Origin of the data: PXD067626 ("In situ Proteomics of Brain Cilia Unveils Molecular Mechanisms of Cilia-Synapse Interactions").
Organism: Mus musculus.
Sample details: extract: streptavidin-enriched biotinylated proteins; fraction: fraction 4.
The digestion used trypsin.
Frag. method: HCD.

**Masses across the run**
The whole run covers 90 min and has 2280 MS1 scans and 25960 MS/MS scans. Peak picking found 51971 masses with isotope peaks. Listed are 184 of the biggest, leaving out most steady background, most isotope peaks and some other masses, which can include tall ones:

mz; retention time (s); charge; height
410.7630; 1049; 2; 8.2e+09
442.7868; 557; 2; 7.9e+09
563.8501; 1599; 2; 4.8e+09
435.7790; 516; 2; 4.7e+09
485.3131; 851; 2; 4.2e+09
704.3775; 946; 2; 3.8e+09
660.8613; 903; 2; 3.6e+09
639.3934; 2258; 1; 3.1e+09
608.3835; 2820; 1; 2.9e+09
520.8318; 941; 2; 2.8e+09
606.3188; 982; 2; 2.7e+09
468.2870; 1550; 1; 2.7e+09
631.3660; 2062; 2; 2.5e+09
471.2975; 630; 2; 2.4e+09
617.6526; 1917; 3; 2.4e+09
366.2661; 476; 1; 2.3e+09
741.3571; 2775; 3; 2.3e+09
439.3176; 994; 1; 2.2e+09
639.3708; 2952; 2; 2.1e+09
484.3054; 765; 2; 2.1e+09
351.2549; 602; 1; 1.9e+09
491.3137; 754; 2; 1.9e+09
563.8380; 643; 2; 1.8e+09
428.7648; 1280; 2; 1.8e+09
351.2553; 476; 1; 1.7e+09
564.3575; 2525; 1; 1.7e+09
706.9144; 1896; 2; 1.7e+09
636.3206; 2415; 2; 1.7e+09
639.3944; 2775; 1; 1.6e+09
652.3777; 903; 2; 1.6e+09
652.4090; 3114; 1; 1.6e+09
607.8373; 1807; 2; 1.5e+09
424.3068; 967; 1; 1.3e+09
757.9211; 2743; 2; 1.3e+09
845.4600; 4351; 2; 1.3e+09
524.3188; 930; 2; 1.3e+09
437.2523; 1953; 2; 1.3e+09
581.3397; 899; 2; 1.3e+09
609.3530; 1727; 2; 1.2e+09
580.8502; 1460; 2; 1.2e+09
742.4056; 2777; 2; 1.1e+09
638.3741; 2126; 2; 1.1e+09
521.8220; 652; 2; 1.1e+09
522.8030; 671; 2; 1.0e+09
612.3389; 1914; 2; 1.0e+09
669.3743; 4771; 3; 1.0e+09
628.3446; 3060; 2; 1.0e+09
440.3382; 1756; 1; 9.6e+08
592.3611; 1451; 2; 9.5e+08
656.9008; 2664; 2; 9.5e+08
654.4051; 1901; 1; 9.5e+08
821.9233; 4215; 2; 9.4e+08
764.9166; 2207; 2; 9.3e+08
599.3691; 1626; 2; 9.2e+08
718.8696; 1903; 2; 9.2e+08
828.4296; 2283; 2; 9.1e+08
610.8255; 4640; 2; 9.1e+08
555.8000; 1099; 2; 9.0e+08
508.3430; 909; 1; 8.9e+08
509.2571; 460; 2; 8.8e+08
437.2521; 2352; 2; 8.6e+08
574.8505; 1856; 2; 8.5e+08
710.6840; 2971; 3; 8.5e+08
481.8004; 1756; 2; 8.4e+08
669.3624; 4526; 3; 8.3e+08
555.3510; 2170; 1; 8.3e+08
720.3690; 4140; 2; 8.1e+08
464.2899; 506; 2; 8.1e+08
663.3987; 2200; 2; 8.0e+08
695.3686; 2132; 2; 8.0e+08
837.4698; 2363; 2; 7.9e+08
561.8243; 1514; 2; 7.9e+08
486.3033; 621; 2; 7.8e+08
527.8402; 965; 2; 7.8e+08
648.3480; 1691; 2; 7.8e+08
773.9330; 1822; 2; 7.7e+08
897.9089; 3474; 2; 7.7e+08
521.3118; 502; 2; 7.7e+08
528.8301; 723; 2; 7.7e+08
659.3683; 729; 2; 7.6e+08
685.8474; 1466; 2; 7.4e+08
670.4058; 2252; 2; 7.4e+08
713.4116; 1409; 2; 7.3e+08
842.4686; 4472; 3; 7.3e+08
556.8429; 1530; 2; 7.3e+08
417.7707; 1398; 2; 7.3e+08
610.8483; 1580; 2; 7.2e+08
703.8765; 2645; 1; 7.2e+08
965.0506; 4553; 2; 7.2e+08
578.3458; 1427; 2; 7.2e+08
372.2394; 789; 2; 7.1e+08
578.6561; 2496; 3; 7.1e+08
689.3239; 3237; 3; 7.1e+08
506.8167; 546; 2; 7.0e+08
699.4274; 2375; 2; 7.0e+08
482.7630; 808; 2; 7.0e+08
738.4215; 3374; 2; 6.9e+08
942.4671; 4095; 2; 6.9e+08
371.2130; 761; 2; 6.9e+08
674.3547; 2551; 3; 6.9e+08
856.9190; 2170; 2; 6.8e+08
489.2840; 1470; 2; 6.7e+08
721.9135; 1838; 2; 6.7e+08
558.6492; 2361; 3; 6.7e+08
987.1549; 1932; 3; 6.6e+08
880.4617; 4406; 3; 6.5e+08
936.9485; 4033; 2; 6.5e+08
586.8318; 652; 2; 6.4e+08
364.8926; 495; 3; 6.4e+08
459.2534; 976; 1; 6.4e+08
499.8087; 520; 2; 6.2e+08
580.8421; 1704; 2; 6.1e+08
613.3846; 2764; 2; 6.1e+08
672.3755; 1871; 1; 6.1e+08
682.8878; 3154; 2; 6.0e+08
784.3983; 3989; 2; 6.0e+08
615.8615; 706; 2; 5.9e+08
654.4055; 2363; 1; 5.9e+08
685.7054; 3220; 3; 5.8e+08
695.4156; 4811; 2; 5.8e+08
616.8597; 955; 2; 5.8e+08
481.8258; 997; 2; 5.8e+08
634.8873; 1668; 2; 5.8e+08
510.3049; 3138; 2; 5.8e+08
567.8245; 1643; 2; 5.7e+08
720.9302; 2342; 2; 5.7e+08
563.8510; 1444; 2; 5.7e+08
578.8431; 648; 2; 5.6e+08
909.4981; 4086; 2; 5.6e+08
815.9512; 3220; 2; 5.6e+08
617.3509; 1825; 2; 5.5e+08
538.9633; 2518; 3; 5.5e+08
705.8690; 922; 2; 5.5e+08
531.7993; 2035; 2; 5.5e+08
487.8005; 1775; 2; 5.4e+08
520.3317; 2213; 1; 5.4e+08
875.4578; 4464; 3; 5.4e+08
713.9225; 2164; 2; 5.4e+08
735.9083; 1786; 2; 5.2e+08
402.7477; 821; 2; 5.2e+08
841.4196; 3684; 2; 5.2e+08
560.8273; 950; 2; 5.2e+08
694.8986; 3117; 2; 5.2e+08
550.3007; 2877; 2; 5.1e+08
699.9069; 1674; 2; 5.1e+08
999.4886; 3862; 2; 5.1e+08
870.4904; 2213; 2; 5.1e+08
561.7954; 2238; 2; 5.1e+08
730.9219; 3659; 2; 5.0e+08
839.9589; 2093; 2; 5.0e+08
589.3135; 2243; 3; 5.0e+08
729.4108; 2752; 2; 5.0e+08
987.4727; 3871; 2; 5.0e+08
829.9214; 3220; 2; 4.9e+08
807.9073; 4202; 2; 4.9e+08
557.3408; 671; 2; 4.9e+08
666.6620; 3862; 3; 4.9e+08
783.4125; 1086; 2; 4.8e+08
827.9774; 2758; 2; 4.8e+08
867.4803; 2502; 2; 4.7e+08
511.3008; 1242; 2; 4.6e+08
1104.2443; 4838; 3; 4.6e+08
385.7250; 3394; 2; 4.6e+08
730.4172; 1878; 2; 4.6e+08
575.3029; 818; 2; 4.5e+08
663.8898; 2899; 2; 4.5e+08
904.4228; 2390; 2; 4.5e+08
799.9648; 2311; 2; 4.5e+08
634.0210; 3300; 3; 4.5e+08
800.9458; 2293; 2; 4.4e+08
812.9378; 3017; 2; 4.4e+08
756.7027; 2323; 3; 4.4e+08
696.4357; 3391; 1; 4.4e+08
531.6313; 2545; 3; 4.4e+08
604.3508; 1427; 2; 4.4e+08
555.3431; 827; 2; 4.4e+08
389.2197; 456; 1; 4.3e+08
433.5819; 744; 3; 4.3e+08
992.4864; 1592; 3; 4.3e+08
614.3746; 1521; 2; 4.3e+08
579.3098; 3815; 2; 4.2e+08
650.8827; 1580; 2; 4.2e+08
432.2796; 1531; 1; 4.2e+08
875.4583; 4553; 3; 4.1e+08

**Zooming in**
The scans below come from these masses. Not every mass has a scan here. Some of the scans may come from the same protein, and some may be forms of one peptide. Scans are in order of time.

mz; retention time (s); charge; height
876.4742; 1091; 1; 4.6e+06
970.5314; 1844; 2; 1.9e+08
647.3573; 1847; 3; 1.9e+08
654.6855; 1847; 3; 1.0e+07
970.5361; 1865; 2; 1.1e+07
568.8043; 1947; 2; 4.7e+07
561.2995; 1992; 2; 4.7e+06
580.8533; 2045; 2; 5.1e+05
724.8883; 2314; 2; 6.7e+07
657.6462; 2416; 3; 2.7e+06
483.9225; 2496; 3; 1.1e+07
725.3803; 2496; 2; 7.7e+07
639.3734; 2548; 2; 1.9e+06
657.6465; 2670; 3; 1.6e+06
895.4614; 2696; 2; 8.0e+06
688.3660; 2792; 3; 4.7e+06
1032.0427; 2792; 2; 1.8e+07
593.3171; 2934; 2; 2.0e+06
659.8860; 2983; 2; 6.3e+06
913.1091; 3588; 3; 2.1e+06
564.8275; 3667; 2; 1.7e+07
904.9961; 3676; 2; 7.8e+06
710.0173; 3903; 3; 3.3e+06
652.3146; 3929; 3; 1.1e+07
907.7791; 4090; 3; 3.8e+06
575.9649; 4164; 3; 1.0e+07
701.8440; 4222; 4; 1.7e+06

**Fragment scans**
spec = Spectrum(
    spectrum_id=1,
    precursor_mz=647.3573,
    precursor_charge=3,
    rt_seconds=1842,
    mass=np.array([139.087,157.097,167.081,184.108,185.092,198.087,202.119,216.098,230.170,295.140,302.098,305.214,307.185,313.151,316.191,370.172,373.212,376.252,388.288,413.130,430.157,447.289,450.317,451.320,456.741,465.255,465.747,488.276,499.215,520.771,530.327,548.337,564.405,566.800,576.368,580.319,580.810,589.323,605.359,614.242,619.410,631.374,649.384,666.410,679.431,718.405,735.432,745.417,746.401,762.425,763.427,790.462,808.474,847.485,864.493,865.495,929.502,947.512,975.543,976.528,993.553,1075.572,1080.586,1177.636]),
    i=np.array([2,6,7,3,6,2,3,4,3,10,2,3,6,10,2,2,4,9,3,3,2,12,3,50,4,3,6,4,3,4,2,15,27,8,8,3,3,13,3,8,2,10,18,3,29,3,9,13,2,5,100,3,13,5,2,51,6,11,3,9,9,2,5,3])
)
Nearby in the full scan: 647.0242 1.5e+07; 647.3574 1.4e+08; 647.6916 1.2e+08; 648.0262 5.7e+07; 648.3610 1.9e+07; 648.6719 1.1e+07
Putative peptide: (+304.21)-AATTNPSQGEDLK(+304.21) (firm)
Protein: Neural cell adhesion molecule 1 (Ncam1, P13595)
Peak annotations: 157.097 [int. PS-CO] | 167.081 [int. PS-H2O] | 185.092 [int. PS] | 198.087 [int. TN-H2O] | 216.098 [int. TN] | 295.140 [int. TNP-H2O] | 302.098 [int. GED] | 305.214 [whole tag] | 313.151 [int. TNP] | 370.172 [int. PSQG] | 376.252 [b1] | 430.157 [int. QGED] | 447.289 [b2] | 451.320 [y1] | 488.276 [y6-H2O++] | 499.215 [int. PSQGE] | 530.327 [b3-H2O] | 548.337 [b3] | 564.405 [y2] | 580.319 [y8-H2O++] | 580.810 [y8-NH3++] | 589.323 [y8++] | 614.242 [int. PSQGED] | 631.374 [b4-H2O] | 649.384 [b4] | 679.431 [y3] | 735.432 [a5] | 745.417 [b5-H2O] | 746.401 [b5-NH3] | 763.427 [b5] | 790.462 [y4-H2O] | 808.474 [y4] | 847.485 [y5-H2O] | 865.495 [y5] | 929.502 [b7-H2O] | 947.512 [b7] | 975.543 [y6-H2O] | 976.528 [y6-NH3] | 993.553 [y6] | 1075.572 [b8] | 1080.586 [y7] | 1177.636 [y8]

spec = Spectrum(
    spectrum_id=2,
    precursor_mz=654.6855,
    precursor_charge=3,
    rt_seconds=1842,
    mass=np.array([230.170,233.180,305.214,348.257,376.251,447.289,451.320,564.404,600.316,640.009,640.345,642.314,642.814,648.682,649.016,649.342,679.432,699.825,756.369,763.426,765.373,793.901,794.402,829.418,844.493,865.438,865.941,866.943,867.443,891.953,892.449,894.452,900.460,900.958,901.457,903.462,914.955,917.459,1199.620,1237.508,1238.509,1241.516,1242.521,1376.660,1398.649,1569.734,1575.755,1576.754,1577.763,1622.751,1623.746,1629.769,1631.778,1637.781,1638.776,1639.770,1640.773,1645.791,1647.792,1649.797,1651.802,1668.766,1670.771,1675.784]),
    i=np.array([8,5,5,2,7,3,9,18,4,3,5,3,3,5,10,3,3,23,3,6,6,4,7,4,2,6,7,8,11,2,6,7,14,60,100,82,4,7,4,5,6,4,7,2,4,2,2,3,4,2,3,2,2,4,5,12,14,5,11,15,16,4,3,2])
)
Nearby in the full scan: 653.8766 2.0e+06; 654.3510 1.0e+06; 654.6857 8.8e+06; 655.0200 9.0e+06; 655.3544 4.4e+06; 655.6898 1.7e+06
Putative peptide: (+304.21)-AATTNPSQGEDLK(+304.21) and a sodium ion in place of a proton (+21.982 Da), position not fixed by the fragments (tentative)
Protein: Neural cell adhesion molecule 1 (Ncam1, P13595), if the peptide is right
Peak annotations: 305.214 [whole tag] | 348.257 [a1] | 376.251 [b1] | 447.289 [b2] | 451.320 [y1] | 564.404 [y2] | 600.316 [y8++] | 648.682 [precursor-H2O+++] | 649.016 [precursor-NH3+++] | 679.432 [y3] | 763.426 [b5] | 793.901 [y12++] | 794.402 [y12++ isotope] | 1199.620 [y8] | 1398.649 [b11]

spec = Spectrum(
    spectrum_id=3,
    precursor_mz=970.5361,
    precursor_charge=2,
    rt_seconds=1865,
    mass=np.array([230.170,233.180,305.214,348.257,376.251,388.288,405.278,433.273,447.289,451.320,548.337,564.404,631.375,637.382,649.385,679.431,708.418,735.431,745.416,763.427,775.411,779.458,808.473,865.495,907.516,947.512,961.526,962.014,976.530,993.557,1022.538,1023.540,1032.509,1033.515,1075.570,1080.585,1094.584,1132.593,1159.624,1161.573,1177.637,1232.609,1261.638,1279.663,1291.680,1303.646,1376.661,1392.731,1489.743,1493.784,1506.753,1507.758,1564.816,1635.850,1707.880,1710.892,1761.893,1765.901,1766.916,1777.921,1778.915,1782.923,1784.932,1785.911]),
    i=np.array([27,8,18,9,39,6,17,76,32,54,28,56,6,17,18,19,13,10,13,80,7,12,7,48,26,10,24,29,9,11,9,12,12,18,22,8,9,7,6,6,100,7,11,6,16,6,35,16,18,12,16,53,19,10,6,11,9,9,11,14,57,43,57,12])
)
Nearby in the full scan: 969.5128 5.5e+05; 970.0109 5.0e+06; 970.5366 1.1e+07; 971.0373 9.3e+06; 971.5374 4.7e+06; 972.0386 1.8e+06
Same neutral mass as scan 1, in a different charge state and at about the same time. Shared peaks include scan 1's y1, y2, y3, y4, y5, y6, y7 and y8.
Putative peptide: (+304.21)-AATTNPSQGEDLK(+304.21) (firm)
Protein: Neural cell adhesion molecule 1 (Ncam1, P13595)
Peak annotations: 305.214 [whole tag] | 348.257 [a1] | 376.251 [b1] | 447.289 [b2] | 451.320 [y1] | 548.337 [b3] | 564.404 [y2] | 631.375 [b4-H2O] | 649.385 [b4] | 679.431 [y3] | 735.431 [a5] | 745.416 [b5-H2O] | 763.427 [b5] | 808.473 [y4] | 865.495 [y5] | 947.512 [b7] | 961.526 [precursor-H2O++] | 962.014 [precursor-NH3++] | 976.530 [y6-NH3] | 993.557 [y6] | 1075.570 [b8] | 1080.585 [y7] | 1132.593 [b9] | 1159.624 [y8-H2O] | 1177.637 [y8] | 1261.638 [b10] | 1291.680 [y9] | 1376.661 [b11] | 1392.731 [y10] | 1489.743 [b12] | 1493.784 [y11] | 1564.816 [y12]

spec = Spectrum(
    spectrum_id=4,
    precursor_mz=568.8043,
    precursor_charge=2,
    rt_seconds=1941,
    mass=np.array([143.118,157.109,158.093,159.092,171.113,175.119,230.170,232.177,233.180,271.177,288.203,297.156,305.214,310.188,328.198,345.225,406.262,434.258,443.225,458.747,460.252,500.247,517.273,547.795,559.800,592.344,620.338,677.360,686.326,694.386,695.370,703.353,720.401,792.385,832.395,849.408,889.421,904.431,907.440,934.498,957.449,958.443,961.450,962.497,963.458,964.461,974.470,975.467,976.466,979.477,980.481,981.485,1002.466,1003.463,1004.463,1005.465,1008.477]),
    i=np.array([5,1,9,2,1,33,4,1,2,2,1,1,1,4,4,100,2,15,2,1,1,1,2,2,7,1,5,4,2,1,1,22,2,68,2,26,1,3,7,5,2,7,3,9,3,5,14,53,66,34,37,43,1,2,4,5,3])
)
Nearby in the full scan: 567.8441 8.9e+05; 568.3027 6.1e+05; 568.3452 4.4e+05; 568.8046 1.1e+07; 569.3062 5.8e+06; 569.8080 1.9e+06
Putative peptide: (+304.21)-EWGDGIR (firm)
Protein: Solute carrier family 12 member 5 (Slc12a5, Q91V14) (or a close relative)
Peak annotations: 143.118 [int. GI-CO] | 157.109 [y1-H2O] | 158.093 [y1-NH3] | 159.092 [imm(W)] | 171.113 [int. GI] | 175.119 [y1] | 271.177 [y2-NH3] | 288.203 [y2] | 305.214 [whole tag] | 328.198 [y3-NH3] | 345.225 [y3] | 406.262 [a1] | 434.258 [b1] | 443.225 [y4-NH3] | 460.252 [y4] | 500.247 [y5-NH3] | 517.273 [y5] | 559.800 [precursor-H2O++] | 592.344 [a2] | 620.338 [b2] | 677.360 [b3] | 686.326 [y6-NH3] | 703.353 [y6] | 792.385 [b4] | 849.408 [b5] | 934.498 [a6] | 962.497 [b6]

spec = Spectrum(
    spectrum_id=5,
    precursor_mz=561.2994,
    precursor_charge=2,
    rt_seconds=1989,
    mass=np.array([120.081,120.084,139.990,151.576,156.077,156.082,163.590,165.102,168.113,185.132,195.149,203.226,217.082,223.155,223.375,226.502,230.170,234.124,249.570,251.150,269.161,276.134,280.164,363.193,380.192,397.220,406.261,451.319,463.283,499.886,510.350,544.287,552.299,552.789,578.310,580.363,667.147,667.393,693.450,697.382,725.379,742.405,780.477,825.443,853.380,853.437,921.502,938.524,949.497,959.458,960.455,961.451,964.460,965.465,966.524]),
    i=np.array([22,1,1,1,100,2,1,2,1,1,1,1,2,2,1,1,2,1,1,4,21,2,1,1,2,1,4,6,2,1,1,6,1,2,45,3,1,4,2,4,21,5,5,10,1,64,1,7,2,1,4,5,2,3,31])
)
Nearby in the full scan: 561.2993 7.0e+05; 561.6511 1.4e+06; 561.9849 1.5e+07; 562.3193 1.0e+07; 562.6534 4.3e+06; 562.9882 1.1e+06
Putative peptide: (+304.21)-TGDFQLH (firm)
Protein: Non-selective voltage-gated ion channel VDAC2 (Vdac2, Q60930)
Peak annotations: 120.081 [imm(F)] | 156.077 [y1] | 251.150 [y2-H2O] | 269.161 [y2] | 276.134 [int. FQ] | 380.192 [y3-NH3] | 397.220 [y3] | 406.261 [b1] | 463.283 [b2] | 544.287 [y4] | 552.299 [precursor-H2O++] | 552.789 [precursor-NH3++] | 578.310 [b3] | 697.382 [a4] | 725.379 [b4] | 825.443 [a5] | 853.437 [b5] | 938.524 [a6] | 949.497 [b6-NH3] | 966.524 [b6]

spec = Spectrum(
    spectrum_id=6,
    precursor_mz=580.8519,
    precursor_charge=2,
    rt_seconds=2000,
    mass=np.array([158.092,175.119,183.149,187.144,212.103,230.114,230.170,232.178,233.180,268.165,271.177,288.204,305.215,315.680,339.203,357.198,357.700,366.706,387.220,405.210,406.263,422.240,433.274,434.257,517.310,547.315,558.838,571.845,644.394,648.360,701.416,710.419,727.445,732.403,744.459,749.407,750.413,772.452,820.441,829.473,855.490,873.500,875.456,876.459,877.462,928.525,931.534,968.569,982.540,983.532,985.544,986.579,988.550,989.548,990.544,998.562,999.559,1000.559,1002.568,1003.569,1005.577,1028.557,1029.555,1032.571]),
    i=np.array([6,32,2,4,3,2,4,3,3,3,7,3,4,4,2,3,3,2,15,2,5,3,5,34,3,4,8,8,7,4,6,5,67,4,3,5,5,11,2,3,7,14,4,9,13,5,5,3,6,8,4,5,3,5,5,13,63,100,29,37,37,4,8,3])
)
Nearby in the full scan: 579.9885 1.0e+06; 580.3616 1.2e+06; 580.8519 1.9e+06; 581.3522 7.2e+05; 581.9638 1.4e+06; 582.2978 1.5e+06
Putative peptide: (+304.21)-EPLGATIR (firm)
Protein: MAGUK p55 subfamily member 3 (Mpp3, O88910)
Peak annotations: 158.092 [y1-NH3] | 175.119 [y1] | 212.103 [int. GAT-H2O] | 230.114 [int. GAT] | 268.165 [int. PLG] | 271.177 [y2-NH3] | 288.204 [y2] | 305.215 [whole tag] | 339.203 [int. PLGA] | 406.263 [a1] | 434.257 [b1] | 517.310 [y5] | 571.845 [precursor-H2O++] | 644.394 [b3] | 701.416 [b4] | 710.419 [y7-NH3] | 727.445 [y7] | 744.459 [a5] | 772.452 [b5] | 855.490 [b6-H2O] | 873.500 [b6] | 968.569 [b7-H2O] | 986.579 [b7]

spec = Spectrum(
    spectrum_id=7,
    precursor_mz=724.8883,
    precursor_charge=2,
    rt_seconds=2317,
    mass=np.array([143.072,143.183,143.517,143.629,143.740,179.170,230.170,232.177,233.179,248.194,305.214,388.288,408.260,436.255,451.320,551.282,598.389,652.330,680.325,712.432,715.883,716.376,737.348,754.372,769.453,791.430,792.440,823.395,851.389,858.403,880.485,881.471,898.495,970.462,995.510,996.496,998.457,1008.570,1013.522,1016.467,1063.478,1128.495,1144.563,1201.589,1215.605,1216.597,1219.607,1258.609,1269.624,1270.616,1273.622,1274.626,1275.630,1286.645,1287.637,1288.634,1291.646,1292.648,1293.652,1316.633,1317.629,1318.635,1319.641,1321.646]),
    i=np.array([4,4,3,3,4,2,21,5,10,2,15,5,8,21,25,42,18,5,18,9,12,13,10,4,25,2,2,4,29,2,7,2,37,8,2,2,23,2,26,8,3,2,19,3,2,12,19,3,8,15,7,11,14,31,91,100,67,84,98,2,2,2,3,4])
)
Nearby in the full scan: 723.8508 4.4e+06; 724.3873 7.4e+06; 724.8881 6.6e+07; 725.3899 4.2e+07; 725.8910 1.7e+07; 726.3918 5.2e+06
Putative peptide: (+304.21)-MDEGNFK(+304.21) (firm)
Protein: Neural cell adhesion molecule 1 (Ncam1, P13595)
Peak annotations: 305.214 [whole tag] | 408.260 [a1] | 436.255 [b1] | 451.320 [y1] | 551.282 [b2] | 598.389 [y2] | 652.330 [a3] | 680.325 [b3] | 712.432 [y3] | 715.883 [precursor-H2O++] | 716.376 [precursor-NH3++] | 737.348 [b4] | 769.453 [y4] | 823.395 [a5] | 851.389 [b5] | 880.485 [y5-H2O] | 881.471 [y5-NH3] | 898.495 [y5] | 970.462 [a6] | 995.510 [y6-H2O] | 996.496 [y6-NH3] | 998.457 [b6] | 1013.522 [y6]

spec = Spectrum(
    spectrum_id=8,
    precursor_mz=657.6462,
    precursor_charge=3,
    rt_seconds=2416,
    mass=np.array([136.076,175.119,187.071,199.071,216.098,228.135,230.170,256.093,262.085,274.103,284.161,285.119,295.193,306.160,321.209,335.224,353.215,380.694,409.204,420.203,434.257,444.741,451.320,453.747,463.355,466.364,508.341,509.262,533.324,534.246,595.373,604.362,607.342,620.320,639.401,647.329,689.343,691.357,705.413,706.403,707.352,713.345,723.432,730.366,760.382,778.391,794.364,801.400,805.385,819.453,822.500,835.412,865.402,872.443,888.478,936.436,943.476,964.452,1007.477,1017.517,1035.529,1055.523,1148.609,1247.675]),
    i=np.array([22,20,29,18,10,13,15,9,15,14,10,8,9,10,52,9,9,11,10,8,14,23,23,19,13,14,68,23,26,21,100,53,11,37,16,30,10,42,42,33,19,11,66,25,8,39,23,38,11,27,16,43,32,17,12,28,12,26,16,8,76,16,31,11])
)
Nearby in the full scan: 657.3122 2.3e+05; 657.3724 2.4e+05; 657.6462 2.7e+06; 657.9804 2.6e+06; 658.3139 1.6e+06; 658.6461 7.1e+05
Putative peptide: (+304.21)-AEDASGEAAAM(+15.99)LNNMR (firm)
Protein: Solute carrier family 12 member 5 (Slc12a5, Q91V14)
Peak annotations: 175.119 [y1] | 216.098 [int. ASG] | 256.093 [int. DAS-H2O] | 274.103 [int. DAS] | 306.160 [y2] | 420.203 [y3] | 534.246 [y4] | 620.320 [b3] | 647.329 [y5] | 691.357 [b4] | 730.366 [y6-CH4SO] | 760.382 [b5-H2O] | 778.391 [b5] | 794.364 [y6] | 801.400 [y7-CH4SO] | 835.412 [b6] | 865.402 [y7] | 872.443 [y8-CH4SO] | 936.436 [y8] | 943.476 [y9-CH4SO] | 964.452 [b7] | 1007.477 [y9]

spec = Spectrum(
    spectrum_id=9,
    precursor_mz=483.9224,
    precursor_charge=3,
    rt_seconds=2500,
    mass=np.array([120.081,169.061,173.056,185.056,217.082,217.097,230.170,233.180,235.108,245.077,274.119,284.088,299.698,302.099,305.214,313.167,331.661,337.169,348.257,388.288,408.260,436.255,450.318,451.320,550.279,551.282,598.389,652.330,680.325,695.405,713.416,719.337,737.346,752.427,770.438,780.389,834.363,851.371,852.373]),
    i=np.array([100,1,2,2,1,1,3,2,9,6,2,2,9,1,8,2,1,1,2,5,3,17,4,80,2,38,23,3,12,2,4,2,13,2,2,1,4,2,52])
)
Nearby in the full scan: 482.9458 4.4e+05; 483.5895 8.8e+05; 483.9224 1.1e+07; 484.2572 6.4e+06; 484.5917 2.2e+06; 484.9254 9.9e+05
Against scan 7, the neutral mass is about 0.98 Da heavier. Shared peaks include scan 7's b1, b2, b3, b4, y1 and y2. Moved by the same mass: scan 7's b5 to 852.373, y3 to 713.416, y4 to 770.438.
Putative peptide: (+304.21)-MDEGN(+0.98)FK(+304.21) (firm)
Protein: Neural cell adhesion molecule 1 (Ncam1, P13595)
Peak annotations: 120.081 [imm(F)] | 173.056 [int. GN(+0.98)] | 217.082 [int. DE-CO] | 245.077 [int. DE] | 284.088 [int. DEG-H2O] | 299.698 [y2++] | 302.099 [int. DEG] | 305.214 [whole tag] | 408.260 [a1] | 436.255 [b1] | 451.320 [y1] | 551.282 [b2] | 598.389 [y2] | 652.330 [a3] | 680.325 [b3] | 695.405 [y3-H2O] | 713.416 [y3] | 719.337 [b4-H2O] | 737.346 [b4] | 752.427 [y4-H2O] | 770.438 [y4] | 834.363 [b5-H2O] | 852.373 [b5]

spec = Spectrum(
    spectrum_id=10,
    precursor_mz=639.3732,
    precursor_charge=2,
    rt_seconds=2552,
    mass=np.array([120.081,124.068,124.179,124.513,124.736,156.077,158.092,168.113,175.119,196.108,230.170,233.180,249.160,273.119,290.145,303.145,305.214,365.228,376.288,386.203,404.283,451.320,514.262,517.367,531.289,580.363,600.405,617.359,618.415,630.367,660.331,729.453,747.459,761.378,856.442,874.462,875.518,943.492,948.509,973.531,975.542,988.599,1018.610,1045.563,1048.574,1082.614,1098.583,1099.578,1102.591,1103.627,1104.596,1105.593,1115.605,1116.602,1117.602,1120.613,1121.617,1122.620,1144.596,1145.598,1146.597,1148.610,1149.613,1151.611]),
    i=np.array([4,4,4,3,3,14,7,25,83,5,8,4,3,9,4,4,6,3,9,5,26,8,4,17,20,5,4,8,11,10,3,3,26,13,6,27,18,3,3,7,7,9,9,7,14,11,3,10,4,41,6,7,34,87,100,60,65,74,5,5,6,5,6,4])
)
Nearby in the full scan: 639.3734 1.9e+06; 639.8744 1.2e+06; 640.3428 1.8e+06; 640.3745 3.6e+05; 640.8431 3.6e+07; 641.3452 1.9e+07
Putative peptide: (+304.21)-VLTEQLDR (firm)
Protein: Solute carrier family 12 member 5 (Slc12a5, Q91V14)
Peak annotations: 158.092 [y1-NH3] | 175.119 [y1] | 273.119 [y2-NH3] | 290.145 [y2] | 305.214 [whole tag] | 376.288 [a1] | 386.203 [y3-NH3] | 404.283 [b1] | 514.262 [y4-NH3] | 517.367 [b2] | 531.289 [y4] | 600.405 [b3-H2O] | 618.415 [b3] | 630.367 [precursor-H2O++] | 660.331 [y5] | 729.453 [b4-H2O] | 747.459 [b4] | 761.378 [y6] | 874.462 [y7] | 875.518 [b5] | 988.599 [b6] | 1103.627 [b7]

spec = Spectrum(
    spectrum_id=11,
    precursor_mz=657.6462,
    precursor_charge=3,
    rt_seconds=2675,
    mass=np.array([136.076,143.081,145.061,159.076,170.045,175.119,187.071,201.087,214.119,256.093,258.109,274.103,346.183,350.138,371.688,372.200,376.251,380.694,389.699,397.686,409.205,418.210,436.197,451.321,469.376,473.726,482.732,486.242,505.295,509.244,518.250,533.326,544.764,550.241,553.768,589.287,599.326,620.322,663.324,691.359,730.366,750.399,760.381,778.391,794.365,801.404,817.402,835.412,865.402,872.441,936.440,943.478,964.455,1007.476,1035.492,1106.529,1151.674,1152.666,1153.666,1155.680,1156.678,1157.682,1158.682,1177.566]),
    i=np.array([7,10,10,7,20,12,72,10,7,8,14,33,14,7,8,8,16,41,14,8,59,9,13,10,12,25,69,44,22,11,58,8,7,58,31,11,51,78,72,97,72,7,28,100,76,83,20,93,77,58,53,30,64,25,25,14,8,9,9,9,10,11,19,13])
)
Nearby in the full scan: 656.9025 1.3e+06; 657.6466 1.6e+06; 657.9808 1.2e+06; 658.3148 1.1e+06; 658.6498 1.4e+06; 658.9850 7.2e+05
The same precursor as scan 8, but 4 min later. A modification may sit on another residue here, which would move the fragments between the two sites. Recurring here: that scan's b5, b6, b7, y1, y6, y7, y8 and y9.
Putative peptide: (+304.21)-AEDASGEAAAMLNNM(+15.99)R (firm)
Protein: Solute carrier family 12 member 5 (Slc12a5, Q91V14)
Peak annotations: 143.081 [int. AA] | 145.061 [int. SG] | 159.076 [int. AS] | 175.119 [y1] | 187.071 [int. DA] | 201.087 [int. EA] | 214.119 [int. AAA] | 256.093 [int. DAS-H2O] | 258.109 [int. GEA] | 274.103 [int. DAS] | 372.200 [y3-CH4SO] | 376.251 [b1] | 397.686 [y6++] | 436.197 [y3] | 486.242 [y4-CH4SO] | 505.295 [b2] | 550.241 [y4] | 599.326 [y5-CH4SO] | 620.322 [b3] | 663.324 [y5] | 691.359 [b4] | 730.366 [y6-CH4SO] | 750.399 [a5] | 760.381 [b5-H2O] | 778.391 [b5] | 794.365 [y6] | 801.404 [y7-CH4SO] | 817.402 [b6-H2O] | 835.412 [b6] | 865.402 [y7] | 872.441 [y8-CH4SO] | 936.440 [y8] | 943.478 [y9-CH4SO] | 964.455 [b7] | 1007.476 [y9] | 1035.492 [b8] | 1106.529 [b9] | 1177.566 [b10]

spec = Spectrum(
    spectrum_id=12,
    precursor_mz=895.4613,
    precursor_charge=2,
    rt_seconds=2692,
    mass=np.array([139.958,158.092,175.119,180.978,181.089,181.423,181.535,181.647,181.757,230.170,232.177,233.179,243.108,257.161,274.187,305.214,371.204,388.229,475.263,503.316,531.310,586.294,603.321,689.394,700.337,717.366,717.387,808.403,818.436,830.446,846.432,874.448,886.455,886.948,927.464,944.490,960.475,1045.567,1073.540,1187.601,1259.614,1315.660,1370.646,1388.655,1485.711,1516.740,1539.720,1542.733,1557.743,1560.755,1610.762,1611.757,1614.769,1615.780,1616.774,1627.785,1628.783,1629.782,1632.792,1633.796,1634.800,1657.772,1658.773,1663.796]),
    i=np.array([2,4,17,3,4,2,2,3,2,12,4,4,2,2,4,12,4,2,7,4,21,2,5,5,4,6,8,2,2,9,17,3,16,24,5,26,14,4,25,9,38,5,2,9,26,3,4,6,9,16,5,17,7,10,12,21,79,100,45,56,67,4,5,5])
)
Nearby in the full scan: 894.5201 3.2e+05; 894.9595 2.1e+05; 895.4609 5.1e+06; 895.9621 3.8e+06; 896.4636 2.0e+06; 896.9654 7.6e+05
Putative peptide: (+304.21)-PEWENLNQSNVR (firm)
Protein: Solute carrier family 12 member 5 (Slc12a5, Q91V14)
Peak annotations: 158.092 [y1-NH3] | 175.119 [y1] | 257.161 [y2-NH3] | 274.187 [y2] | 305.214 [whole tag] | 371.204 [y3-NH3] | 388.229 [y3] | 475.263 [y4] | 503.316 [a2] | 531.310 [b2] | 586.294 [y5-NH3] | 603.321 [y5] | 689.394 [a3] | 700.337 [y6-NH3] | 717.366 [y6] | 717.387 [b3] | 818.436 [a4] | 830.446 [y7] | 846.432 [b4] | 886.455 [precursor-H2O++] | 886.948 [precursor-NH3++] | 927.464 [y8-NH3] | 944.490 [y8] | 960.475 [b5] | 1187.601 [b7] | 1259.614 [y10] | 1315.660 [b8] | 1370.646 [y11-H2O] | 1388.655 [y11] | 1516.740 [b10]

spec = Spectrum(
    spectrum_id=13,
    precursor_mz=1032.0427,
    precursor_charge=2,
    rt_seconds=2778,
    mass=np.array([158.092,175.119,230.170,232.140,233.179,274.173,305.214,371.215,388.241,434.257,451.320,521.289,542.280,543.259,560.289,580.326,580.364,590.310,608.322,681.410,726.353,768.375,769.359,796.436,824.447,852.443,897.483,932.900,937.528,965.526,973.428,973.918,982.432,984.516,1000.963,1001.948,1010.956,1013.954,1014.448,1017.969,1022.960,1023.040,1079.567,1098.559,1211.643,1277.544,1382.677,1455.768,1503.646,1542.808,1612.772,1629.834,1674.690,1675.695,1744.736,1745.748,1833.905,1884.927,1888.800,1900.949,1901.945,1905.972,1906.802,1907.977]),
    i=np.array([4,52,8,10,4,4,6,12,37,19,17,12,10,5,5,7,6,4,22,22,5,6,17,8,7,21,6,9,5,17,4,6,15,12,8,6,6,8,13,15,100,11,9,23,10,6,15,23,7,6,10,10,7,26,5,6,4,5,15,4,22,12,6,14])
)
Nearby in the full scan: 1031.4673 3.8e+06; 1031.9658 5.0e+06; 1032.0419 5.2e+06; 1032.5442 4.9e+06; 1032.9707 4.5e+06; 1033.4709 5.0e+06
Putative peptide: (+304.21)-ESSPFINSTDTEK(+304.21) (firm)
Protein: Solute carrier family 12 member 5 (Slc12a5, Q91V14)
Peak annotations: 305.214 [whole tag] | 434.257 [b1] | 451.320 [y1] | 521.289 [b2] | 580.326 [a3] | 580.364 [y2] | 590.310 [b3-H2O] | 608.322 [b3] | 681.410 [y3] | 796.436 [y4] | 824.447 [a5] | 852.443 [b5] | 897.483 [y5] | 937.528 [a6] | 965.526 [b6] | 984.516 [y6] | 1023.040 [precursor-H2O++] | 1079.567 [b7] | 1098.559 [y7] | 1211.643 [y8] | 1382.677 [b10] | 1455.768 [y10] | 1542.808 [y11] | 1612.772 [b12] | 1629.834 [y12]

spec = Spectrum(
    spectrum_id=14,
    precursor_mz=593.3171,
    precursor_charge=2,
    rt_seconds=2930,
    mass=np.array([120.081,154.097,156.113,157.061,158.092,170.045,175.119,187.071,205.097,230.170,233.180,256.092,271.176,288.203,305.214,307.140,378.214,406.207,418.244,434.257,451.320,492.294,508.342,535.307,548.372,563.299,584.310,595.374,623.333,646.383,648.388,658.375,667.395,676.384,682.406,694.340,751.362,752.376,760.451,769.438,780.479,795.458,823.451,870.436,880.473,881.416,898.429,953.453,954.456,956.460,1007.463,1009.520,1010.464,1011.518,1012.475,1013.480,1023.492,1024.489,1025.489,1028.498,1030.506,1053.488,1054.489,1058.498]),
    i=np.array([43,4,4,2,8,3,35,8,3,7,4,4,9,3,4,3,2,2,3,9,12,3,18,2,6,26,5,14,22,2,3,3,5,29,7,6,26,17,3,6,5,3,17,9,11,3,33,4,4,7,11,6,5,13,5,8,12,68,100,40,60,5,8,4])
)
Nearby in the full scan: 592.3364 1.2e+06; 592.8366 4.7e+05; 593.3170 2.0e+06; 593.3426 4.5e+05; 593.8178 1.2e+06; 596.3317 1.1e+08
Putative peptide: (+304.21)-EEMGFLR (firm)
Protein: MAGUK p55 subfamily member 3 (Mpp3, O88910) (or a close relative)
Peak annotations: 120.081 [imm(F)] | 158.092 [y1-NH3] | 175.119 [y1] | 271.176 [y2-NH3] | 288.203 [y2] | 305.214 [whole tag] | 418.244 [y3-NH3] | 434.257 [b1] | 492.294 [y4] | 535.307 [a2] | 563.299 [b2] | 584.310 [precursor-H2O++] | 623.333 [y5] | 694.340 [b3] | 751.362 [b4] | 752.376 [y6] | 870.436 [a5] | 898.429 [b5] | 1011.518 [b6]

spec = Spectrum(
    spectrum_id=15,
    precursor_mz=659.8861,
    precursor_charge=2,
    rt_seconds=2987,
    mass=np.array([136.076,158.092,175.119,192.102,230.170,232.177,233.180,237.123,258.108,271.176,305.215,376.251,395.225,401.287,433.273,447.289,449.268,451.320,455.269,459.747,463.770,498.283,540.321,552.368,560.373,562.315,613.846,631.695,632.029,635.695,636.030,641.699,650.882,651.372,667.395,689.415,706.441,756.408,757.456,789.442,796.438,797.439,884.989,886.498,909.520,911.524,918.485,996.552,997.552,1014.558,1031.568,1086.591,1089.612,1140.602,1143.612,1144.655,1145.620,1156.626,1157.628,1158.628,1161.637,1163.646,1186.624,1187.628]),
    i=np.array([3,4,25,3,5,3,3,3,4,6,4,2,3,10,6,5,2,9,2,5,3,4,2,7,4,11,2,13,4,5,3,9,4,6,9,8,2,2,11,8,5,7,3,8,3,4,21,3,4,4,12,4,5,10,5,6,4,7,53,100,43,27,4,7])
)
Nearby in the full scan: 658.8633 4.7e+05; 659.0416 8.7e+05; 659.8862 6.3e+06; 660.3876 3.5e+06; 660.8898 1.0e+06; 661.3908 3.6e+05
Putative peptide: (+304.21)-QEVQELLR (firm)
Protein: Cytochrome P450 CYP4F15 (Cyp4f15, Q99N18)
Peak annotations: 158.092 [y1-NH3] | 175.119 [y1] | 271.176 [y2-NH3] | 305.215 [whole tag] | 401.287 [y3] | 433.273 [b1] | 562.315 [b2] | 650.882 [precursor-H2O++] | 651.372 [precursor-NH3++] | 757.456 [y6] | 789.442 [b4] | 886.498 [y7] | 918.485 [b5] | 1031.568 [b6] | 1144.655 [b7]

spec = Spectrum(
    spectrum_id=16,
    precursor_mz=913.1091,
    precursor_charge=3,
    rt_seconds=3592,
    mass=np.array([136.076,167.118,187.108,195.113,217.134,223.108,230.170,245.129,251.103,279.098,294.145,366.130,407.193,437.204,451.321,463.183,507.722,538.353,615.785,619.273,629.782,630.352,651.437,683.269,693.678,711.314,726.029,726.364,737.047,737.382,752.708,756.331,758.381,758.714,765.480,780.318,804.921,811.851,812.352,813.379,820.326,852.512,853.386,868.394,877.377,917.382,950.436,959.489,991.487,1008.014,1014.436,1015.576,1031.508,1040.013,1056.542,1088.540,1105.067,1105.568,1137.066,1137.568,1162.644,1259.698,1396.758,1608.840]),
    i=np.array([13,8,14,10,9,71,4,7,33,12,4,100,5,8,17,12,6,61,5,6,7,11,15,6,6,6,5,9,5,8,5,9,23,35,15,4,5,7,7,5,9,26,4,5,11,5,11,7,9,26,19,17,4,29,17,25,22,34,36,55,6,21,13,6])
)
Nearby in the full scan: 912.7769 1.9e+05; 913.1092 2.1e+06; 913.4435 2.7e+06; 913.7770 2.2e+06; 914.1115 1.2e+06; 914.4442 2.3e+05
Putative peptide: SYDVPPPPM(+15.99)EPDHPFYSNISK(+304.21) (firm)
Protein: Phosphoglycerate mutase 1 (Pgam1, Q9DBJ1)
Peak annotations: 136.076 [imm(Y)] | 167.118 [int. PP-CO] | 195.113 [int. PP] | 217.134 [int. PF-CO] | 223.108 [a2] | 245.129 [int. PF] | 251.103 [b2] | 279.098 [int. YD] | 366.130 [b3] | 451.321 [y1] | 538.353 [y2] | 630.352 [y8++] | 651.437 [y3] | 683.269 [int. PPM(+15.99)EPD] | 765.480 [y4] | 804.921 [y11++] | 852.512 [y5] | 959.489 [y14-CH4SO++] | 991.487 [y14++] | 1008.014 [y15-CH4SO++] | 1015.576 [y6] | 1031.508 [y15-NH3++] | 1040.013 [y15++] | 1056.542 [y16-CH4SO++] | 1088.540 [y16++] | 1105.067 [y17-CH4SO++] | 1105.568 [y17-CH4SO++ isotope] | 1137.066 [y17++] | 1137.568 [y17++ isotope] | 1162.644 [y7] | 1259.698 [y8] | 1396.758 [y9] | 1608.840 [y11]

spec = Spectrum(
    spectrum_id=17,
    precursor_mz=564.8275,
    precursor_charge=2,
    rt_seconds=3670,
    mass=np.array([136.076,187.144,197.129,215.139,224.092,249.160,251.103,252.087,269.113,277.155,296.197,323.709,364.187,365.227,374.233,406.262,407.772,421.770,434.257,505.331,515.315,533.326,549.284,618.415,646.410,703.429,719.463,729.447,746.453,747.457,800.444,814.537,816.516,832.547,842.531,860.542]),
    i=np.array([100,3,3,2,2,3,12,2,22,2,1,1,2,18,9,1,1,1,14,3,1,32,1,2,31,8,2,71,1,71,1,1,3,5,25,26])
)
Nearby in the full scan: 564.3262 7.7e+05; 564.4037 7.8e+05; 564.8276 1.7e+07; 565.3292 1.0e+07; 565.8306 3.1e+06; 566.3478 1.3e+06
Putative peptide: (+304.21)-EVITIYS (good)
Protein: Solute carrier family 12 member 5 (Slc12a5, Q91V14) (or a close relative)
Peak annotations: 136.076 [imm(Y)] | 187.144 [int. IT-CO] | 197.129 [int. IT-H2O] | 215.139 [int. IT] | 249.160 [int. IY-CO] | 251.103 [y2-H2O] | 269.113 [y2] | 277.155 [int. IY] | 364.187 [y3-H2O] | 406.262 [a1] | 434.257 [b1] | 505.331 [a2] | 515.315 [b2-H2O] | 533.326 [b2] | 618.415 [a3] | 646.410 [b3] | 719.463 [a4] | 729.447 [b4-H2O] | 747.457 [b4] | 832.547 [a5] | 842.531 [b5-H2O] | 860.542 [b5]

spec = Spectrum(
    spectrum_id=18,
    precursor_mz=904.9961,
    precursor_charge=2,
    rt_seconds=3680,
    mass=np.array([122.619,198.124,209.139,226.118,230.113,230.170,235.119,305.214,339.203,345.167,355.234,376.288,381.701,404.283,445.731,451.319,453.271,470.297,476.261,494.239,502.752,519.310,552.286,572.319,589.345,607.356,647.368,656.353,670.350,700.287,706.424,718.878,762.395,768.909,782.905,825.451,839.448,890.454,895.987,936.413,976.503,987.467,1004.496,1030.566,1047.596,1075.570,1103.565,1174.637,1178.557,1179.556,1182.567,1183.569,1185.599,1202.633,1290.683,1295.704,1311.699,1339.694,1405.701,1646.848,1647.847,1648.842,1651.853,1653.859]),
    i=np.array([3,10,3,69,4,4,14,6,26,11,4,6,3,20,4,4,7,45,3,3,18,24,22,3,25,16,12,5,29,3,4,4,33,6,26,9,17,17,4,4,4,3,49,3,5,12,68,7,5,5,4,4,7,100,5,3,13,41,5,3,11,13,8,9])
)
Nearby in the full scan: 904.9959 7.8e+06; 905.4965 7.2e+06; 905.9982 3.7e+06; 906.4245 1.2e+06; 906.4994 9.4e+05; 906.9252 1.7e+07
Putative peptide: (+304.21)-VDQDQNVVHPQLL (firm)
Protein: Solute carrier family 12 member 5 (Slc12a5, Q91V14)
Peak annotations: 198.124 [int. PQ-CO] | 226.118 [int. PQ] | 235.119 [int. HP] | 305.214 [whole tag] | 339.203 [int. PQL] | 355.234 [y3-H2O] | 376.288 [a1] | 404.283 [b1] | 453.271 [y4-NH3] | 470.297 [y4] | 476.261 [int. HPQL] | 519.310 [b2] | 607.356 [y5] | 647.368 [b3] | 670.350 [b9++] | 706.424 [y6] | 718.878 [b10++] | 762.395 [b4] | 782.905 [b11++] | 839.448 [b12++] | 890.454 [b5] | 895.987 [precursor-H2O++] | 976.503 [a6] | 987.467 [b6-NH3] | 1004.496 [b6] | 1030.566 [y9-NH3] | 1047.596 [y9] | 1075.570 [a7] | 1103.565 [b7] | 1174.637 [a8] | 1185.599 [b8-NH3] | 1202.633 [b8] | 1290.683 [y11] | 1311.699 [a9] | 1339.694 [b9] | 1405.701 [y12]

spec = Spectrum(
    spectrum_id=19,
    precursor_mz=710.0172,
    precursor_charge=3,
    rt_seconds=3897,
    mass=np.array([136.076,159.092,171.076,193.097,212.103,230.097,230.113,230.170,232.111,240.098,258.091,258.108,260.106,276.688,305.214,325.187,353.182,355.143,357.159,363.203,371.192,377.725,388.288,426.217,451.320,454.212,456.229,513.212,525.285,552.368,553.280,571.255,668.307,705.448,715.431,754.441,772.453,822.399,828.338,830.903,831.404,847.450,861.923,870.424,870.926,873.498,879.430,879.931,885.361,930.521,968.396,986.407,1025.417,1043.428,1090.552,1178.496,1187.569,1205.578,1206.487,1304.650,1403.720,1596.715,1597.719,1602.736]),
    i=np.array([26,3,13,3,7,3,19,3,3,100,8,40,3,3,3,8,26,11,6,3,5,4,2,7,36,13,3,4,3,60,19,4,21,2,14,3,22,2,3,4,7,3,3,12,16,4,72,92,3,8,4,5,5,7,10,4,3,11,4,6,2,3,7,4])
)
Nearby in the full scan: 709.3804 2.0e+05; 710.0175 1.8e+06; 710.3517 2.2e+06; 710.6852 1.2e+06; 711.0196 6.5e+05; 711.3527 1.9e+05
Putative peptide: (+42.01)-AGSLPPC(+57.02)VVDC(+57.02)GTGYTK(+304.21) (firm)
Protein: Actin-related protein 3B (Actr3b, Q641P0)
Peak annotations: 136.076 [imm(Y)] | 171.076 [b2] | 230.097 [int. PC(+57.02)-CO] | 230.113 [a3] | 232.111 [int. C(+57.02)V-CO] | 240.098 [b3-H2O] | 258.091 [int. PC(+57.02)] | 258.108 [b3] | 260.106 [int. C(+57.02)V] | 276.688 [y2++] | 305.214 [whole tag] | 353.182 [b4-H2O] | 355.143 [int. PPC(+57.02)] | 357.159 [int. PC(+57.02)V] | 371.192 [b4] | 377.725 [y4-H2O++] | 451.320 [y1] | 454.212 [int. PPC(+57.02)V] | 456.229 [int. PC(+57.02)VV] | 552.368 [y2] | 553.280 [int. PPC(+57.02)VV] | 571.255 [int. PC(+57.02)VVD] | 668.307 [int. PPC(+57.02)VVD] | 715.431 [y3] | 754.441 [y4-H2O] | 772.453 [y4] | 830.903 [y12++] | 831.404 [y12++ isotope] | 870.424 [y13-H2O++] | 870.926 [y13-H2O++ isotope] | 873.498 [y5] | 879.430 [y13++] | 879.931 [y13++ isotope] | 930.521 [y6] | 1090.552 [y7] | 1187.569 [y8-H2O] | 1205.578 [y8] | 1304.650 [y9] | 1403.720 [y10]

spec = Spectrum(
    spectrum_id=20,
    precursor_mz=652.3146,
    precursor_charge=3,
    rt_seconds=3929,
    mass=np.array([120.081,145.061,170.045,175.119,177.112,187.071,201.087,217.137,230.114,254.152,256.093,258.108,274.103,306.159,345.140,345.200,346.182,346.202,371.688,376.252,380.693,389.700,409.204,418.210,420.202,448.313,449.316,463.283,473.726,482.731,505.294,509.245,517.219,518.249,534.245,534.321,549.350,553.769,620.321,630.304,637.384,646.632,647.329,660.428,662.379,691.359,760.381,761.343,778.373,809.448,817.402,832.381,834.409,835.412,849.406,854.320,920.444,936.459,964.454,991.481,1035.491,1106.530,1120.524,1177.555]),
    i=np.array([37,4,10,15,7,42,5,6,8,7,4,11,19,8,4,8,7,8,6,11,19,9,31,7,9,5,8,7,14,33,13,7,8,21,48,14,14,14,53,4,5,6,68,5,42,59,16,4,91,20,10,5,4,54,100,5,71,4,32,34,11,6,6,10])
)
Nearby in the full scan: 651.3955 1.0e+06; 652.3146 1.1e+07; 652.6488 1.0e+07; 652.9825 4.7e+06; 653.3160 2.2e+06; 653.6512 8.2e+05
Relative to scan 8, the neutral mass is about 15.99 Da lighter. Recurring here: that scan's b4, b6, b7, y1, y2, y3, y4 and y5. Shifted by that mass: that scan's y6 to 778.373, y7 to 849.406, y8 to 920.444, y9 to 991.481.
Putative peptide: (+304.21)-AEDASGEAAAMLNNMR (firm)
Protein: Solute carrier family 12 member 5 (Slc12a5, Q91V14)
Peak annotations: 145.061 [int. SG] | 175.119 [y1] | 187.071 [int. DA] | 201.087 [int. EA] | 256.093 [int. DAS-H2O] | 258.108 [int. GEA] | 274.103 [int. DAS] | 306.159 [y2] | 345.140 [int. ASGE] | 376.252 [b1] | 420.202 [y3] | 505.294 [b2] | 517.219 [y4-NH3] | 534.245 [y4] | 620.321 [b3] | 630.304 [y5-NH3] | 647.329 [y5] | 691.359 [b4] | 760.381 [b5-H2O] | 761.343 [y6-NH3] | 778.373 [y6] | 817.402 [b6-H2O] | 832.381 [y7-NH3] | 835.412 [b6] | 849.406 [y7] | 920.444 [y8] | 936.459 [a7] | 964.454 [b7] | 991.481 [y9] | 1035.491 [b8] | 1106.530 [b9] | 1120.524 [y10] | 1177.555 [b10]

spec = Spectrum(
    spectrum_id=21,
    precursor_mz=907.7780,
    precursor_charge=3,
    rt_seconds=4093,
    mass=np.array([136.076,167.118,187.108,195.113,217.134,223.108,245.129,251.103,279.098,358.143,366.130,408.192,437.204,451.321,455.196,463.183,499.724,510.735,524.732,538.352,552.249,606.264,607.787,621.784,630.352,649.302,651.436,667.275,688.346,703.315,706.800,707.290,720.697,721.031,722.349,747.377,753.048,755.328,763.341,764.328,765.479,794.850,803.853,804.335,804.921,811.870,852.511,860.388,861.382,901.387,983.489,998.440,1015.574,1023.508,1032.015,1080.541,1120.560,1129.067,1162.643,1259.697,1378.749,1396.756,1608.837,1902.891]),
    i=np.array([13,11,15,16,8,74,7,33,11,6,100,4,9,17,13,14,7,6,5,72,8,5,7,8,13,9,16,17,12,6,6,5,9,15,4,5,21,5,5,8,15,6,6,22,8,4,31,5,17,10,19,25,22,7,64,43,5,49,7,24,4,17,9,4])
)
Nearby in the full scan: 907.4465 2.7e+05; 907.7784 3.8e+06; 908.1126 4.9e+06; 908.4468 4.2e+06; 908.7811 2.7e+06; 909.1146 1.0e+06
Relative to scan 16, this peptide measures about 15.99 Da lighter. The peaks in common include that scan's y5, y6, y7, y8, y8++, y9, y11 and y11++. Moved by the same mass, divided by the ion's charge: scan 16's y14++ to 983.489, y15++ to 1032.015, y16++ to 1080.541, y17++ to 1129.067.
Putative peptide: SYDVPPPPMEPDHPFYSNISK(+304.21) (firm)
Protein: Phosphoglycerate mutase 1 (Pgam1, Q9DBJ1)
Peak annotations: 136.076 [imm(Y)] | 167.118 [int. PP-CO] | 195.113 [int. PP] | 217.134 [int. PF-CO] | 223.108 [a2] | 245.129 [int. PF] | 251.103 [b2] | 279.098 [int. YD] | 358.143 [int. PME] | 366.130 [b3] | 408.192 [int. PFY] | 451.321 [y1] | 455.196 [int. PPME] | 538.352 [y2] | 552.249 [int. PPPME] | 630.352 [y8++] | 649.302 [int. PPPPME] | 651.436 [y3] | 667.275 [int. PPMEPD] | 722.349 [int. PFYSNI] | 765.479 [y4] | 804.921 [y11++] | 852.511 [y5] | 983.489 [y14++] | 1015.574 [y6] | 1023.508 [y15-NH3++] | 1032.015 [y15++] | 1080.541 [y16++] | 1120.560 [y17-NH3++] | 1129.067 [y17++] | 1162.643 [y7] | 1259.697 [y8] | 1378.749 [y9-H2O] | 1396.756 [y9] | 1608.837 [y11]

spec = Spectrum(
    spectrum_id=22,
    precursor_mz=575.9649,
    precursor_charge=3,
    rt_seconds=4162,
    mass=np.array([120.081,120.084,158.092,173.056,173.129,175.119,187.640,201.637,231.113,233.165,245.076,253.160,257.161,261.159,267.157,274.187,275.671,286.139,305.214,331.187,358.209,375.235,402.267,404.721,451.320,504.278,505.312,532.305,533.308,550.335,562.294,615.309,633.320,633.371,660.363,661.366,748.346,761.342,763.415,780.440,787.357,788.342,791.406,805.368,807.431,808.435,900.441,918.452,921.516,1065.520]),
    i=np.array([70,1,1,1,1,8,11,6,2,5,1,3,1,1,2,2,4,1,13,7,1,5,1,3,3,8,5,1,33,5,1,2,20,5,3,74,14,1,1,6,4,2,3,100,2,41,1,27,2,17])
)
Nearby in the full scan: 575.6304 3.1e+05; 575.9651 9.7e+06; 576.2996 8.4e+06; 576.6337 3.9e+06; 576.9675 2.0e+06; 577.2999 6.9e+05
Putative peptide: (+304.21)-PMQFLGDEETVR (firm)
Protein: Phosphoglycerate mutase 1 (Pgam1, Q9DBJ1)
Peak annotations: 120.081 [imm(F)] | 158.092 [y1-NH3] | 173.056 [int. GD] | 175.119 [y1] | 233.165 [int. FL-CO] | 245.076 [int. DE] | 257.161 [y2-NH3] | 261.159 [int. FL] | 274.187 [y2] | 286.139 [int. LGD] | 305.214 [whole tag] | 358.209 [y3-NH3] | 375.235 [y3] | 402.267 [b1] | 504.278 [y4] | 505.312 [a2] | 533.308 [b2] | 615.309 [y5-H2O] | 633.320 [y5] | 633.371 [a3] | 661.366 [b3] | 748.346 [y6] | 780.440 [a4] | 787.357 [y7-H2O] | 788.342 [y7-NH3] | 791.406 [b4-NH3] | 805.368 [y7] | 808.435 [b4] | 900.441 [y8-H2O] | 918.452 [y8] | 921.516 [b5] | 1065.520 [y9]

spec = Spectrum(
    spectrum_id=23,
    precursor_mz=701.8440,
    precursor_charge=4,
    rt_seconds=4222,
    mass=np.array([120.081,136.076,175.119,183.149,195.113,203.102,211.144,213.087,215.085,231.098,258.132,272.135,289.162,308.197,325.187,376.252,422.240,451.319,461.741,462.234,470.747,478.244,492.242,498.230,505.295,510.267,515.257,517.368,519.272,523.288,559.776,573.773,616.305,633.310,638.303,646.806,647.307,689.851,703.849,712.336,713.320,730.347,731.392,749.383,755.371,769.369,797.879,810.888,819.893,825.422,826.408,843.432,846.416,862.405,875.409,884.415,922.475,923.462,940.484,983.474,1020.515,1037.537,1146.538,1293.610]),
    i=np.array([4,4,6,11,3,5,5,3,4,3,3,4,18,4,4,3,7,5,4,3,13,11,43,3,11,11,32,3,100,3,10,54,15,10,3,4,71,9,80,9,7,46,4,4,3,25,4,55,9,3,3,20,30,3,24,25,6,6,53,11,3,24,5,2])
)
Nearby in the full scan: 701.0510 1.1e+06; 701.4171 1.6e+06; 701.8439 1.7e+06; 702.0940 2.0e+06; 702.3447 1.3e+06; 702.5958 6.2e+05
Putative peptide: (+304.21)-AEPEDHYFLMTEPPLNTPENR (firm)
Protein: Actin-related protein 3B (Actr3b, Q641P0)
Peak annotations: 120.081 [imm(F)] | 136.076 [imm(Y)] | 175.119 [y1] | 183.149 [int. PL-CO] | 195.113 [int. PP] | 203.102 [int. TE-CO] | 211.144 [int. PL] | 213.087 [int. TE-H2O] | 231.098 [int. TE] | 258.132 [y4++] | 272.135 [y2-NH3] | 289.162 [y2] | 308.197 [int. PPL] | 325.187 [int. PLN] | 376.252 [b1] | 422.240 [int. PPLN] | 461.741 [y8-H2O++] | 462.234 [y8-NH3++] | 470.747 [y8++] | 492.242 [b6++] | 498.230 [y4-NH3] | 505.295 [b2] | 510.267 [y9-H2O++] | 515.257 [y4] | 519.272 [y9++] | 523.288 [int. PPLNT] | 573.773 [b7++] | 616.305 [y5] | 638.303 [b8-H2O++] | 647.307 [b8++] | 703.849 [b9++] | 712.336 [y6-H2O] | 713.320 [y6-NH3] | 730.347 [y6] | 731.392 [b4] | 769.369 [b10++] | 810.888 [b11-H2O++] | 819.893 [b11++] | 825.422 [y7-H2O] | 826.408 [y7-NH3] | 843.432 [y7] | 846.416 [b5] | 875.409 [b12-H2O++] | 884.415 [b12++] | 922.475 [y8-H2O] | 923.462 [y8-NH3] | 940.484 [y8] | 983.474 [b6] | 1020.515 [y9-NH3] | 1037.537 [y9] | 1146.538 [b7] | 1293.610 [b8]

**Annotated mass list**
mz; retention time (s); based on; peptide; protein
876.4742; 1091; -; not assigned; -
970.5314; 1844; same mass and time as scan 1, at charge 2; (+304.21)-AATTNPSQGEDLK(+304.21); Ncam1
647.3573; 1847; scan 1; (+304.21)-AATTNPSQGEDLK(+304.21); Ncam1
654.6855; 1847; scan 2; (+304.21)-AATTNPSQGEDLK(+304.21) with a sodium ion in place of a proton (+21.982 Da); the site is not settled (only a guess); Ncam1, if the peptide is right
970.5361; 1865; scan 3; (+304.21)-AATTNPSQGEDLK(+304.21); Ncam1
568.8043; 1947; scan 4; (+304.21)-EWGDGIR; Slc12a5 (or a close relative)
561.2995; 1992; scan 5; (+304.21)-TGDFQLH; Vdac2
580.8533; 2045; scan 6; (+304.21)-EPLGATIR; Mpp3
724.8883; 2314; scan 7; (+304.21)-MDEGNFK(+304.21); Ncam1
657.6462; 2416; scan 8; (+304.21)-AEDASGEAAAM(+15.99)LNNMR; Slc12a5
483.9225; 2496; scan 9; (+304.21)-MDEGN(+0.98)FK(+304.21); Ncam1
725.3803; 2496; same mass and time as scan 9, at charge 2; (+304.21)-MDEGN(+0.98)FK(+304.21); Ncam1
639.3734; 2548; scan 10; (+304.21)-VLTEQLDR; Slc12a5
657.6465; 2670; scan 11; (+304.21)-AEDASGEAAAMLNNM(+15.99)R; Slc12a5
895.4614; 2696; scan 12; (+304.21)-PEWENLNQSNVR; Slc12a5
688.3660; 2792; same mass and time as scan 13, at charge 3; (+304.21)-ESSPFINSTDTEK(+304.21); Slc12a5
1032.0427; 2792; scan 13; (+304.21)-ESSPFINSTDTEK(+304.21); Slc12a5
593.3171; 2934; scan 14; (+304.21)-EEMGFLR; Mpp3 (or a close relative)
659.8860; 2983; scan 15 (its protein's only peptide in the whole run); (+304.21)-QEVQELLR; Cyp4f15 (rests on one peptide)
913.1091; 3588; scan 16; SYDVPPPPM(+15.99)EPDHPFYSNISK(+304.21); Pgam1
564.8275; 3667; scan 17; (+304.21)-EVITIYS; Slc12a5 (or a close relative)
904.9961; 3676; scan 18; (+304.21)-VDQDQNVVHPQLL; Slc12a5
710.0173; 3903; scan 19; (+42.01)-AGSLPPC(+57.02)VVDC(+57.02)GTGYTK(+304.21); Actr3b
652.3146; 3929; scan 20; (+304.21)-AEDASGEAAAMLNNMR; Slc12a5
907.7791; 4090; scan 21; SYDVPPPPMEPDHPFYSNISK(+304.21); Pgam1
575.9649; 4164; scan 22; (+304.21)-PMQFLGDEETVR; Pgam1
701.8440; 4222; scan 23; (+304.21)-AEPEDHYFLMTEPPLNTPENR; Actr3b

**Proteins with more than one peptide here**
- Scans 1, 3, 7 and 9: 2 peptides of Neural cell adhesion molecule 1 (Ncam1, P13595). These scans cover residues 1010-1029 of its 1115 residues. Scan 2 may belong here too.
- Scans 4, 8, 10, 11, 12, 13, 17, 18 and 20: 7 peptides of Solute carrier family 12 member 5 (Slc12a5, Q91V14). These scans cover residues 47-59, 239-254, 663-669, 703-715, 1059-1070, 1115-1122 and 1132-1138 of its 1138 residues. 2 of the peptides could also come from a close relative.
- Scans 6 and 14: 2 peptides of MAGUK p55 subfamily member 3 (Mpp3, O88910). These scans cover residues 29-35 and 145-152 of its 568 residues. 1 of the peptides could also come from a close relative.
- Scans 16, 21 and 22: 2 peptides of Phosphoglycerate mutase 1 (Pgam1, Q9DBJ1). These scans cover residues 118-138 and 229-240 of its 254 residues.
- Scans 19 and 23: 2 peptides of Actin-related protein 3B (Actr3b, Q641P0). These scans cover residues 2-18 and 103-123 of its 418 residues.